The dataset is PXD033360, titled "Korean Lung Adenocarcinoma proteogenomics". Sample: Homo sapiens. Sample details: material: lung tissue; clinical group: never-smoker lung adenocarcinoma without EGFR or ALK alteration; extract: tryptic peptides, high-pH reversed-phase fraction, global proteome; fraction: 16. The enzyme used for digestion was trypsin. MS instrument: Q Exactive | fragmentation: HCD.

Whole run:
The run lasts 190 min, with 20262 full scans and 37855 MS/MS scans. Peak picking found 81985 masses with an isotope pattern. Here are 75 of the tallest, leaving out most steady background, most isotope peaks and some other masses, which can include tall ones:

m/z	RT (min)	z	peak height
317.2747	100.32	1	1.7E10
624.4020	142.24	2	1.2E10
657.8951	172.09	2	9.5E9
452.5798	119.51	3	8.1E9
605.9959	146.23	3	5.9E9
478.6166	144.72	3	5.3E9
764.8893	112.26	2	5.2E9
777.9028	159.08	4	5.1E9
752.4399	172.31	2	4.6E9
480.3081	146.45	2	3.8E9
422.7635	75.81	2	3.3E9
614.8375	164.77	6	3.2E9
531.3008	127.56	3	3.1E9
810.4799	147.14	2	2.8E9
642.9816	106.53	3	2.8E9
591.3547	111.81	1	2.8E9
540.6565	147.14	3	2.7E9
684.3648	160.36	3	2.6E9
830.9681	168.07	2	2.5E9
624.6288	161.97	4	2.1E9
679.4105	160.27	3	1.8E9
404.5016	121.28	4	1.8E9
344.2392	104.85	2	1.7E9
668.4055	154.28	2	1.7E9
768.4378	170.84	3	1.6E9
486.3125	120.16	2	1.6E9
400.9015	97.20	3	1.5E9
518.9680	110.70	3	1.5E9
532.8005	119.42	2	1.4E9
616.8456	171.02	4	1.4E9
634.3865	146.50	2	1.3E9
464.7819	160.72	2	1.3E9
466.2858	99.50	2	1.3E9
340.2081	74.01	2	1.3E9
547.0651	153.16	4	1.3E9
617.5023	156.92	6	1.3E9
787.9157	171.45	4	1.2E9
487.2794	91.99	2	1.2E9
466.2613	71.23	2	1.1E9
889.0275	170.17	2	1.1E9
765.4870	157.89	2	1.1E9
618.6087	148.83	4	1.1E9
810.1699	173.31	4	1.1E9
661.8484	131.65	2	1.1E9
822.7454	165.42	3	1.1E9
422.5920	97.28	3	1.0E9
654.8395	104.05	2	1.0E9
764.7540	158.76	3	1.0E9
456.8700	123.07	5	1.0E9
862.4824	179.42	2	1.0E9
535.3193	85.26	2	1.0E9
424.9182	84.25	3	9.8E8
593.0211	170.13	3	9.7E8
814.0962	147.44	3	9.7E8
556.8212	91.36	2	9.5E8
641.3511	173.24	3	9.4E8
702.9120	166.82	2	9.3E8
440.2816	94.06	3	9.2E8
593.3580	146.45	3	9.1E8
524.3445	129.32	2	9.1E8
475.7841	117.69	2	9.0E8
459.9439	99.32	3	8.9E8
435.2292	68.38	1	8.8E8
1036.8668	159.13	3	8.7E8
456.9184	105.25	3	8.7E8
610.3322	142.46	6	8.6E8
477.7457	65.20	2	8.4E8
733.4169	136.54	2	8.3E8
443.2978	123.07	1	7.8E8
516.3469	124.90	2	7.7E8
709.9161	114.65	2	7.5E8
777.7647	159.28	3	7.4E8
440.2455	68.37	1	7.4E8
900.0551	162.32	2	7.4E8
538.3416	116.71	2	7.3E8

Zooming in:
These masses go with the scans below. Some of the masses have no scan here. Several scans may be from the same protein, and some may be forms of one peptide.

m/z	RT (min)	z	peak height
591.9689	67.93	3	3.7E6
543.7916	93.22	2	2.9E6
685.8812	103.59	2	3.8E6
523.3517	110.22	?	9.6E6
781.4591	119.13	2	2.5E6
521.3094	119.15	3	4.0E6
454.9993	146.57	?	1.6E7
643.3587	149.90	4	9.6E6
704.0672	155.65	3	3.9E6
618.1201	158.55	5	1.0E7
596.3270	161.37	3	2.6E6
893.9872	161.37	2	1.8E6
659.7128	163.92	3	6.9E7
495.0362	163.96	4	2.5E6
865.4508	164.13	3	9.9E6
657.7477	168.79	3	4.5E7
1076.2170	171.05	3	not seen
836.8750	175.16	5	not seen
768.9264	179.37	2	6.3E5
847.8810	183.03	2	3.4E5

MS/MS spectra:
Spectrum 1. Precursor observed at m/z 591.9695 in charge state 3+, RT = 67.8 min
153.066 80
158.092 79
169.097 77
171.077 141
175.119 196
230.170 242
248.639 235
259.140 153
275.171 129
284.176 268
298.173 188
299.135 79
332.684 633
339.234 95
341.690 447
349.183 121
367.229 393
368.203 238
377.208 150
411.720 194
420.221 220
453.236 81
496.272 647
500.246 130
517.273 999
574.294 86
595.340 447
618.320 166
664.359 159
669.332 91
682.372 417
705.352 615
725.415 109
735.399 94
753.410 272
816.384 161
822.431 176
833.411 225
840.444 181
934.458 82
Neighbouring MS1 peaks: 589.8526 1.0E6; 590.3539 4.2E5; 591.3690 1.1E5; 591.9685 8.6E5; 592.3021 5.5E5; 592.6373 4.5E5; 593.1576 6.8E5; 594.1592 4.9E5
Fragment assignments: 175.119 is y1 +R, 349.183 is y3 +SS, 420.221 is y4 +A, 517.273 is y5 +P, 259.140 is y5^2+, 618.320 is y6 +T, 705.352 is y7 +S, 833.411 is y8 +Q, 934.458 is y9 +T, 367.229 is b1 +(+229.16)-H, 496.272 is b2 +E, 248.639 is b2^2+, 595.340 is b3 +V, 298.173 is b3^2+, 682.372 is b4 +S, 341.690 is b4^2+, 753.410 is b5 +A, 377.208 is b5^2+, 840.444 is b6 +S, 158.092 is y1-NH3, 500.246 is y5-NH3, 816.384 is y8-NH3, 664.359 is b4-H2O, 332.684 is b4-H2O^2+, 735.399 is b5-H2O, 368.203 is b5-H2O^2+, 822.431 is b6-H2O, 411.720 is b6-H2O^2+, 669.332 is b11-NH3^2+, 339.234 is a1, 725.415 is a5, 169.097 is internal PA, 230.170 is tag ion
Match: (+229.16)-HEVSASTQSTPASSR
Reliability: almost certain

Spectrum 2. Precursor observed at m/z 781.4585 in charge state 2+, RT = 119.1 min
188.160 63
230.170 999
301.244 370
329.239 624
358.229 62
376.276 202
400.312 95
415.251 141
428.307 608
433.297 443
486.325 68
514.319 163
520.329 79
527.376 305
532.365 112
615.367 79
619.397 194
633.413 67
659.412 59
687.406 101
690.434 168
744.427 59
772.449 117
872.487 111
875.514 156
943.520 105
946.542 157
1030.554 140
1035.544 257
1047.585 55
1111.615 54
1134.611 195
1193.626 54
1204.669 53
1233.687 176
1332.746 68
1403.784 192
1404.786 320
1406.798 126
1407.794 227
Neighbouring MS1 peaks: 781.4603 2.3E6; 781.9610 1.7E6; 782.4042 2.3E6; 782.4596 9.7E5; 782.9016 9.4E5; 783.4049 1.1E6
Fragment assignments: 376.276 is y1 +K(+229.16), 433.297 is y2 +G, 532.365 is y3 +V, 619.397 is y4 +S, 690.434 is y5 +A, 875.514 is y7 +GQ, 1035.544 is y8 +C(+57.02), 1134.611 is y9 +V, 1233.687 is y10 +V, 329.239 is b1 +(+229.16)-V, 428.307 is b2 +V, 527.376 is b3 +V, 687.406 is b4 +C(+57.02), 744.427 is b5 +G, 872.487 is b6 +Q, 943.520 is b7 +A, 1030.554 is b8 +S, 1111.615 is b9-H2O, 301.244 is a1, 400.312 is a2, 659.412 is a4, 772.449 is prec-H2O^2+, 230.170 is tag ion
Match: (+229.16)-VVVC(+57.02)GQASVGK(+229.16)
Reliability: almost certain

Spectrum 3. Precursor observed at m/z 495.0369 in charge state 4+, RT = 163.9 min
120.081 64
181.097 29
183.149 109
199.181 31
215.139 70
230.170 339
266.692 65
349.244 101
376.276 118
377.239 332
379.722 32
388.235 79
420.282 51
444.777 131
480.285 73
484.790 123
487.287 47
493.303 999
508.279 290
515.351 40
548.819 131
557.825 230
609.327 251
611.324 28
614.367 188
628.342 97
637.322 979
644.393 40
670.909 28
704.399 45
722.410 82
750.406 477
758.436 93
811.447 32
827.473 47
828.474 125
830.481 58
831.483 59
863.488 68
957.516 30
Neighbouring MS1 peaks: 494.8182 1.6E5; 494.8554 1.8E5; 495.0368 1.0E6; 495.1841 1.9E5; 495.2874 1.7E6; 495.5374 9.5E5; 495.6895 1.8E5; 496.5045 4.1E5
Fragment assignments: 376.276 is y1 +K(+229.16), 266.692 is y2^2+ +R, 388.235 is y4^2+ +NE, 444.777 is y5^2+ +L, 493.303 is y6^2+ +P, 557.825 is y7^2+ +E, 614.367 is y8^2+ +L, 670.909 is y9^2+ +L, 377.239 is b1 +(+229.16)-F, 508.279 is b2 +M, 637.322 is b3 +E, 750.406 is b4 +L, 863.488 is b5 +L, 515.351 is y2-NH3, 644.393 is y3-NH3, 758.436 is y4-NH3, 379.722 is y4-NH3^2+, 484.790 is y6-NH3^2+, 548.819 is y7-H2O^2+, 349.244 is a1, 480.285 is a2, 609.327 is a3, 722.410 is a4, 120.081 is imm(F), 230.170 is tag ion
Match: (+229.16)-FMELLEPLNERK(+229.16)
Reliability: almost certain

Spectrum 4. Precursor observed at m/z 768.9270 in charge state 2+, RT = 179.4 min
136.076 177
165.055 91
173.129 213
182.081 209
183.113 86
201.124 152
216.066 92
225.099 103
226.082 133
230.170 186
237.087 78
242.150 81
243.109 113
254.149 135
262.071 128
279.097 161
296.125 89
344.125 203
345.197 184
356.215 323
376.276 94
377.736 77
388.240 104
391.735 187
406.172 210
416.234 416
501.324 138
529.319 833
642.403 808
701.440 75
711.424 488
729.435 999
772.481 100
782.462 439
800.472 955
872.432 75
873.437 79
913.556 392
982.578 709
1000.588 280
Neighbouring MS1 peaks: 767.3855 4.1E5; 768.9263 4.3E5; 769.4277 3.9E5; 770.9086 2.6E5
Fragment assignments: 182.081 is y1 +Y, 296.125 is y2 +N, 345.197 is b1 +(+229.16)-D, 416.234 is b2 +A, 529.319 is b3 +L, 642.403 is b4 +L, 729.435 is b5 +S, 800.472 is b6 +A, 913.556 is b7 +L, 1000.588 is b8 +S, 279.097 is y2-NH3, 406.172 is y3-H2O, 711.424 is b5-H2O, 782.462 is b6-H2O, 982.578 is b8-H2O, 388.240 is a2, 501.324 is a3, 701.440 is a5, 772.481 is a6, 173.129 is internal LS-CO, 183.113 is internal LS-H2O, 201.124 is internal LS, 242.150 is internal IQ, 243.109 is internal QN, 136.076 is imm(Y), 230.170 is tag ion
Match: (+229.16)-DALLSALSIQNY
Reliability: almost certain

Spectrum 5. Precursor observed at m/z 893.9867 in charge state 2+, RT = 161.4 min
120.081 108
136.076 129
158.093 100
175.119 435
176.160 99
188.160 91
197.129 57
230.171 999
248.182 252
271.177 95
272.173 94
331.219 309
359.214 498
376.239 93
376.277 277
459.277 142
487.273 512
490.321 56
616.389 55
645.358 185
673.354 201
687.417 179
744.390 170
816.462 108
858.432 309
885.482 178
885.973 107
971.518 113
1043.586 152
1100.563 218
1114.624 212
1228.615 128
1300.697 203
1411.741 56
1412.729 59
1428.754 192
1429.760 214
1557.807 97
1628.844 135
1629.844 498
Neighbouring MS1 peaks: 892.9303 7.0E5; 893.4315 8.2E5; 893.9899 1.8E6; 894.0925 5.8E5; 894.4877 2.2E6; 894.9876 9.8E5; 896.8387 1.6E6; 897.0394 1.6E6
Fragment assignments: 175.119 is y1 +R, 687.417 is y6, 816.462 is y7 +E, 1043.586 is y9 +NL, 1114.624 is y10 +A, 1300.697 is y11 +W, 359.214 is b1 +(+229.16)-E, 487.273 is b2 +Q, 673.354 is b3 +W, 744.390 is b4 +A, 858.432 is b5 +N, 971.518 is b6 +L, 1100.563 is b7 +E, 1228.615 is b8 +Q, 158.093 is y1-NH3, 271.177 is y2-NH3, 1411.741 is y12-NH3, 331.219 is a1, 459.277 is a2, 645.358 is a3, 885.482 is prec-NH3^2+, 230.171 is tag ion
Match: (+229.16)-EQWANLEQLSAIR
Reliability: almost certain

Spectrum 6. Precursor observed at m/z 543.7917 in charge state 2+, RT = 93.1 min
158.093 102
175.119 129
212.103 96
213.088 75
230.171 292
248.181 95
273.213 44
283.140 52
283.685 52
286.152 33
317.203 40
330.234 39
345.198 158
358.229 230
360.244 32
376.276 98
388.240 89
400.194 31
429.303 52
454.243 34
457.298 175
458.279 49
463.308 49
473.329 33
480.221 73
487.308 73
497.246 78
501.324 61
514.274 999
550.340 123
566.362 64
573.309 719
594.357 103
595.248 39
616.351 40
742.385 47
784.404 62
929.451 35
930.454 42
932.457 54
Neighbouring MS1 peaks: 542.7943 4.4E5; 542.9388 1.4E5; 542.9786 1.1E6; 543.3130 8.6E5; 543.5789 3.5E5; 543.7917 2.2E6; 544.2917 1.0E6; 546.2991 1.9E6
Fragment assignments: 175.119 is y1 +R, 514.274 is y5, 742.385 is y7 +LD, 345.198 is b1 +(+229.16)-D, 458.279 is b2 +L, 573.309 is b3 +D, 784.404 is b5 +PN, 158.093 is y1-NH3, 286.152 is y3-NH3, 400.194 is y4-NH3, 497.246 is y5-NH3, 317.203 is a1, 212.103 is internal PN, 213.088 is internal DP, 283.140 is internal PNA, 230.171 is tag ion
Match: (+229.16)-DLDPNAGR
Reliability: almost certain

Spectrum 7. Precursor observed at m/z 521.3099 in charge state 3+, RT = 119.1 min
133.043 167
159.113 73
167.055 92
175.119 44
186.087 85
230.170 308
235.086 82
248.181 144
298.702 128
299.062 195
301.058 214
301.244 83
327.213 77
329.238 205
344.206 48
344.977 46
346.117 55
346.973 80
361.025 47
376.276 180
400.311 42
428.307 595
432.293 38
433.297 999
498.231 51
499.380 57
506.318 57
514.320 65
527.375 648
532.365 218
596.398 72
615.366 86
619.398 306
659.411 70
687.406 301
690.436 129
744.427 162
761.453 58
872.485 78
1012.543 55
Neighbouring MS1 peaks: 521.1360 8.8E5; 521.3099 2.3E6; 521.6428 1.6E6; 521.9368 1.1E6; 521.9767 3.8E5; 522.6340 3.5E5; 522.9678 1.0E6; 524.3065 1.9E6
The same neutral mass as scan 2, at another charge and at about the same time. Recurring here: scan 2's b4, b5, b6, y1, y2, y3, y4 and y5.
Fragment assignments: 376.276 is y1 +K(+229.16), 433.297 is y2 +G, 532.365 is y3 +V, 619.398 is y4 +S, 690.436 is y5 +A, 329.238 is b1 +(+229.16)-V, 428.307 is b2 +V, 527.375 is b3 +V, 687.406 is b4 +C(+57.02), 744.427 is b5 +G, 872.485 is b6 +Q, 1012.543 is b8-H2O, 301.244 is a1, 400.311 is a2, 499.380 is a3, 659.411 is a4, 186.087 is internal GQ, 346.117 is internal C(+57.02)GQ, 133.043 is imm(C(cam)), 230.170 is tag ion
Match: (+229.16)-VVVC(+57.02)GQASVGK(+229.16)
Reliability: almost certain

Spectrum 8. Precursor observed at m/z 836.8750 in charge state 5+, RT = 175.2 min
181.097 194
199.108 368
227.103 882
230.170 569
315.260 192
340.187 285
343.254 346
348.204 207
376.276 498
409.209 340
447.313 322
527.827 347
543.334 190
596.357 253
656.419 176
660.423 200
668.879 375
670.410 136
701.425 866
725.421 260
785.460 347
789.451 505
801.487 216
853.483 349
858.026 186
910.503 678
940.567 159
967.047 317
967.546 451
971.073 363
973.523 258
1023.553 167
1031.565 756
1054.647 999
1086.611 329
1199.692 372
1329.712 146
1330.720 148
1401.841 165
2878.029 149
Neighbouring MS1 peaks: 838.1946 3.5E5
Fragment assignments: 376.276 is y1 +K(+229.16), 447.313 is y2 +A, 660.423 is y4 +NV, 343.254 is b1 +(+229.16)-I, 543.334 is b3 +AE, 656.419 is b4 +L, 785.460 is b5 +E, 973.523 is b7 +MG, 1086.611 is b8 +L, 1199.692 is b9 +L, 668.879 is b10^2+ +H, 725.421 is b11^2+ +L, 789.451 is b12^2+ +Q, 853.483 is b13^2+ +Q, 910.503 is b14^2+ +N, 967.047 is b15^2+ +I, 1031.565 is b16^2+ +E, 1054.647 is y8-CH4SO, 1401.841 is y11-CH4SO, 315.260 is a1, 199.108 is internal PE-CO, 227.103 is internal PE, 340.187 is internal EIP, 348.204 is internal PIH, 230.170 is tag ion, 967.546 is b15^2+ isotope
Match: (+229.16)-IAELEMGLLHLQQNIEIPEISLPIHPM(+15.99)ITNVAK(+229.16) via the M+1 peak
Reliability: highly likely
Lower-ranked matches: (+229.16)-IAELEMGLLHLQQNIEIPEISLP(+15.99)IHPMITNVAK(+229.16) via the M+1 peak - less likely; (+229.16)-IAELEMGLLHLQQNIEIPEISLPIHP(+15.99)MITNVAK(+229.16) via the M+1 peak - less likely

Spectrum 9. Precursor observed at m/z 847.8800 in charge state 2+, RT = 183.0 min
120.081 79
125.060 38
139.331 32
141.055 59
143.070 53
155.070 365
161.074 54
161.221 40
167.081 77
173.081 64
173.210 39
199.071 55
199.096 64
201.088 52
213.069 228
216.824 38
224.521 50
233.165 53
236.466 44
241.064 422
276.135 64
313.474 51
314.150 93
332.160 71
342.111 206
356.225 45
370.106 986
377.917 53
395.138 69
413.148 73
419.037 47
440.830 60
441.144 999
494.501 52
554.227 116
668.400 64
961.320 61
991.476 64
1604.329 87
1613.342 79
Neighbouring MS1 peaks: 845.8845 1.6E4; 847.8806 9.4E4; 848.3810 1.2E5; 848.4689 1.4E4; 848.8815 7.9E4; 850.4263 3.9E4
Fragment assignments: nothing assigned
Match: no reliable match

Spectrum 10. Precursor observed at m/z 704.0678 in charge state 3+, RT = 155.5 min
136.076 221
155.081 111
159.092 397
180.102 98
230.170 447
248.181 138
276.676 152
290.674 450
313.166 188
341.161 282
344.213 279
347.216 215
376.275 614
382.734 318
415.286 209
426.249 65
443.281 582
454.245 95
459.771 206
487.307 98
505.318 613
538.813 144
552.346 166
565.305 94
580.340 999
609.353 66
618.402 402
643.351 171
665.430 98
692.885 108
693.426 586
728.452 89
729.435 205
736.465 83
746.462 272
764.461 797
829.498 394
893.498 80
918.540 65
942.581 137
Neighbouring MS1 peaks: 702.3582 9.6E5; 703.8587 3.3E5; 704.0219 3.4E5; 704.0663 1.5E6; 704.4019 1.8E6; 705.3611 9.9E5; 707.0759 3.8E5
Fragment assignments: 376.275 is y1 +K(+229.16), 505.318 is y2 +E, 618.402 is y3 +L, 746.462 is y4 +Q, 893.498 is y5 +M(+15.99), 344.213 is b1 +(+229.16)-N, 443.281 is b2 +V, 580.340 is b3 +H, 290.674 is b3^2+, 693.426 is b4 +L, 347.216 is b4^2+, 764.461 is b5 +A, 382.734 is b5^2+, 918.540 is b7 +PG, 459.771 is b7^2+, 609.353 is b9^2+ +WL, 487.307 is y2-H2O, 728.452 is y4-H2O, 729.435 is y4-NH3, 829.498 is y5-CH4SO, 942.581 is y6-CH4SO, 415.286 is a2, 552.346 is a3, 665.430 is a4, 736.465 is a5, 155.081 is internal PG, 341.161 is internal PGW, 454.245 is internal PGWL, 159.092 is imm(W), 230.170 is tag ion
Match: (+229.16)-NVHLAPGWLM(+15.99)QLEK(+229.16)
Reliability: almost certain

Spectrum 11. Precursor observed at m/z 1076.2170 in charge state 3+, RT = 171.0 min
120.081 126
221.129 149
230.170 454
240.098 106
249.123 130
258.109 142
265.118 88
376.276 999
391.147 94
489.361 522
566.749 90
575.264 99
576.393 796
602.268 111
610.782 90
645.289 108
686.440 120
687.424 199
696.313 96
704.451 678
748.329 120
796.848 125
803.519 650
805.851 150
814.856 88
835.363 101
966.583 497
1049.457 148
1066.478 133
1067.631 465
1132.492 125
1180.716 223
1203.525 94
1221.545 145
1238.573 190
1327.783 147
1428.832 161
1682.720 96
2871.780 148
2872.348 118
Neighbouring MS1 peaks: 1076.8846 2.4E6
Fragment assignments: 376.276 is y1 +K(+229.16), 489.361 is y2 +L, 576.393 is y3 +S, 704.451 is y4 +Q, 803.519 is y5 +V, 966.583 is y6 +Y, 1067.631 is y7 +T, 1180.716 is y8 +I, 1327.783 is y9 +F, 1428.832 is y10 +T, 258.109 is b2 +QE, 1066.478 is b9, 1238.573 is b11 +TA, 814.856 is b15^2+, 686.440 is y4-H2O, 687.424 is y4-NH3, 240.098 is b2-H2O, 748.329 is b6-NH3, 835.363 is b7-NH3, 1049.457 is b9-NH3, 575.264 is b10-H2O^2+, 1221.545 is b11-NH3, 610.782 is b11-H2O^2+, 805.851 is b15-H2O^2+, 1682.720 is b16-NH3, 221.129 is internal TF-CO, 249.123 is internal TF, 265.118 is internal TY, 391.147 is internal STSD, 120.081 is imm(F), 230.170 is tag ion
Match: QELEQHSVDTASTSDAVTFITYVQSLK(+229.16)
Reliability: almost certain

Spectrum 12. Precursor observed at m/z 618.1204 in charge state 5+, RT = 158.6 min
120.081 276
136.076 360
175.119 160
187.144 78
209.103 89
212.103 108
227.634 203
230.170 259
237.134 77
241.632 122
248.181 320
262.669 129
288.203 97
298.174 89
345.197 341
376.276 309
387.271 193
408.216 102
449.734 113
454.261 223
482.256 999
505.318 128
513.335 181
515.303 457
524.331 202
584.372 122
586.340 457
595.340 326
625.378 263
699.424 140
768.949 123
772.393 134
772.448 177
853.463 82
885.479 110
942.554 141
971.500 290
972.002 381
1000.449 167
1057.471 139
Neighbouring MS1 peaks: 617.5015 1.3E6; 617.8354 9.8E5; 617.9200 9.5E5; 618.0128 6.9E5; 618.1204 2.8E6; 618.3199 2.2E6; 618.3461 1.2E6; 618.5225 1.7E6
Fragment assignments: 175.119 is y1 +R, 288.203 is y2 +L, 387.271 is y3 +V, 524.331 is y4 +H, 262.669 is y4^2+, 625.378 is y5 +T, 772.448 is y6 +F, 942.554 is y8 +GL, 971.500 is y16^2+, 345.197 is b1 +(+229.16)-D, 482.256 is b2 +H, 241.632 is b2^2+, 595.340 is b3 +L, 298.174 is b3^2+, 408.216 is b5^2+ +YG, 449.734 is b6-H2O^2+, 454.261 is a2, 212.103 is internal PN, 237.134 is internal HV, 120.081 is imm(F), 136.076 is imm(Y), 230.170 is tag ion, 972.002 is y16^2+ isotope
Match: (+229.16)-DHLYGTLDPNTREWTDGLFTHVLR via the M+1 peak
Reliability: almost certain

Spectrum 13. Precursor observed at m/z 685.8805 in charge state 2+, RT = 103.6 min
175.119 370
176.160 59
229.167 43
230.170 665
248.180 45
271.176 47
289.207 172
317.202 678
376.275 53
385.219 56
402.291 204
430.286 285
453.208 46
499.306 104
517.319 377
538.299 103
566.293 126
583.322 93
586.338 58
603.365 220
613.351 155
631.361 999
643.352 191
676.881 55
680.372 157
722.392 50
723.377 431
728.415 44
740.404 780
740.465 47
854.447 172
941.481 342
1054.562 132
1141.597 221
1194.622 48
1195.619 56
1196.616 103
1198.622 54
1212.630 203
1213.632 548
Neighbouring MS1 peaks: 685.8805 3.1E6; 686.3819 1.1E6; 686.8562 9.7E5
Fragment assignments: 175.119 is y1 +R, 643.352 is y6, 740.404 is y7 +P, 854.447 is y8 +N, 941.481 is y9 +S, 1054.562 is y10 +I, 317.202 is b1 +(+229.16)-S, 430.286 is b2 +I, 517.319 is b3 +S, 631.361 is b4 +N, 728.415 is b5 +P, 271.176 is y2-NH3, 385.219 is y3-NH3, 722.392 is y7-H2O, 723.377 is y7-NH3, 499.306 is b3-H2O, 613.351 is b4-H2O, 289.207 is a1, 402.291 is a2, 603.365 is a4, 676.881 is prec-H2O^2+, 453.208 is internal PPGSN, 566.293 is internal PPGSNL, 230.170 is tag ion
Match: (+229.16)-SISNPPGSNLR
Reliability: almost certain

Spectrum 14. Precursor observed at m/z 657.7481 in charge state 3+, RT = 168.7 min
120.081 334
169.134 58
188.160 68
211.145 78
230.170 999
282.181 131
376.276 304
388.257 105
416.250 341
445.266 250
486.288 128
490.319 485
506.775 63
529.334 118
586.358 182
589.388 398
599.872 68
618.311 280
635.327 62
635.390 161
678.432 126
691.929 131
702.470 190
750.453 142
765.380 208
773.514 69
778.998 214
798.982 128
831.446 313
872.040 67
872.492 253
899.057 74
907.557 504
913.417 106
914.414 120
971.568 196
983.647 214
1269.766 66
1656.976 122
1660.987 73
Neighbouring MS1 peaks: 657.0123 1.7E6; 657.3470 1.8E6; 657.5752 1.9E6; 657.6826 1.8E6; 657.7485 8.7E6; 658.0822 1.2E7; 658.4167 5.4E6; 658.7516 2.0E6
Fragment assignments: 376.276 is y1 +K(+229.16), 490.319 is y2 +N, 589.388 is y3 +V, 702.470 is y4 +I, 773.514 is y5 +A, 983.647 is y7 +PL, 416.250 is b1 +(+229.16)-W, 529.334 is b2 +L, 586.358 is b3 +G, 445.266 is b5^2+ +FR, 599.872 is b8^2+ +VPL, 1269.766 is b9 +A, 635.390 is b9^2+, 691.929 is b10^2+ +I, 872.492 is b5-NH3, 971.568 is b6-NH3, 486.288 is b6-NH3^2+, 388.257 is a1, 211.145 is internal PL, 282.181 is internal PLA, 120.081 is imm(F), 230.170 is tag ion
Match: (+229.16)-WLGFRVPLAIVNK(+229.16)
Reliability: almost certain

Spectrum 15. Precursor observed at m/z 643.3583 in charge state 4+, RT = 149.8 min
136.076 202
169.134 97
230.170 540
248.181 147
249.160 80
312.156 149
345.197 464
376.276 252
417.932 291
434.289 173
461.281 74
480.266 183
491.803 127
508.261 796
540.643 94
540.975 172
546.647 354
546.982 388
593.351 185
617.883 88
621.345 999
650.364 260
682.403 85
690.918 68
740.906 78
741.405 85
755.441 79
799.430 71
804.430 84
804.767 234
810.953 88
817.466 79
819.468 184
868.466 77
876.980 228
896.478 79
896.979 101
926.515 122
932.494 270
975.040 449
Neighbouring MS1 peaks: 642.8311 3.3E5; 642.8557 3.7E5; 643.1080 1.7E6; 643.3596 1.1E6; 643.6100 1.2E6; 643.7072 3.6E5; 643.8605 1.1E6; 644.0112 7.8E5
Fragment assignments: 345.197 is b1 +(+229.16)-D, 508.261 is b2 +Y, 621.345 is b3 +I, 817.466 is b5 +PV, 932.494 is b6 +D, 480.266 is a2, 593.351 is a3, 312.156 is internal PVD, 136.076 is imm(Y), 230.170 is tag ion
Match: (+229.16)-DYIPVDQEELRDYVK(+229.16)AR via the M+3 peak
Reliability: less likely
Lower-ranked matches: (+229.16)-DYLPVGQRM(+15.99)PGTRFIAFK(+229.16) - less likely

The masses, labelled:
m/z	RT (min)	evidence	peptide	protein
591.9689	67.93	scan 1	(+229.16)-HEVSASTQSTPASSR	SPTBN1
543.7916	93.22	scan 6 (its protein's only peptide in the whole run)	(+229.16)-DLDPNAGR	UNC119 (rests on one peptide)
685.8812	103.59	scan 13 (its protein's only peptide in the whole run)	(+229.16)-SISNPPGSNLR	WNK1 (rests on one peptide)
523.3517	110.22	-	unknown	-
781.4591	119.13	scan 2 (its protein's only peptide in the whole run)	(+229.16)-VVVC(+57.02)GQASVGK(+229.16)	NKIRAS2 (rests on one peptide)
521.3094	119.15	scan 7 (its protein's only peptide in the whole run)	(+229.16)-VVVC(+57.02)GQASVGK(+229.16)	NKIRAS2 (rests on one peptide)
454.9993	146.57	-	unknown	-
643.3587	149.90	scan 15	(+229.16)-DYIPVDQEELRDYVK(+229.16)AR via the M+3 peak (only a guess)	DYNC1H1, if the peptide is right
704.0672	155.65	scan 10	(+229.16)-NVHLAPGWLM(+15.99)QLEK(+229.16)	DYNC1H1
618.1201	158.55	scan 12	(+229.16)-DHLYGTLDPNTREWTDGLFTHVLR via the M+1 peak	DYNC1H1
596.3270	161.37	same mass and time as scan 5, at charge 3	(+229.16)-EQWANLEQLSAIR	SPTBN1
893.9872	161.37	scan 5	(+229.16)-EQWANLEQLSAIR	SPTBN1
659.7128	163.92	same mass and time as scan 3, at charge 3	(+229.16)-FMELLEPLNERK(+229.16)	SPTBN1
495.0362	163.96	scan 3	(+229.16)-FMELLEPLNERK(+229.16)	SPTBN1
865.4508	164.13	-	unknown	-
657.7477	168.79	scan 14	(+229.16)-WLGFRVPLAIVNK(+229.16)	DYNC1H1
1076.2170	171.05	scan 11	QELEQHSVDTASTSDAVTFITYVQSLK(+229.16)	DYNC1H1
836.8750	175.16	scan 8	(+229.16)-IAELEMGLLHLQQNIEIPEISLPIHPM(+15.99)ITNVAK(+229.16) via the M+1 peak (site uncertain)	DYNC1H1
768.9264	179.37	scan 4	(+229.16)-DALLSALSIQNY	SPTBN1
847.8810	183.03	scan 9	unknown	-

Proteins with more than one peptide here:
- Scans 1, 3, 4 and 5: 4 peptides of Spectrin beta chain, non-erythrocytic 1 (SPTBN1, Q01082). These scans cover residues 724-736, 949-960, 1467-1478 and 2311-2325 of its 2364 residues.
- Scans 8, 10, 11, 12 and 14: 5 peptides of Cytoplasmic dynein 1 heavy chain 1 (DYNC1H1, Q14204). These scans cover residues 186-218, 755-767, 1151-1177, 2262-2285 and 4098-4111 of its 4646 residues. Scan 15 may belong here too.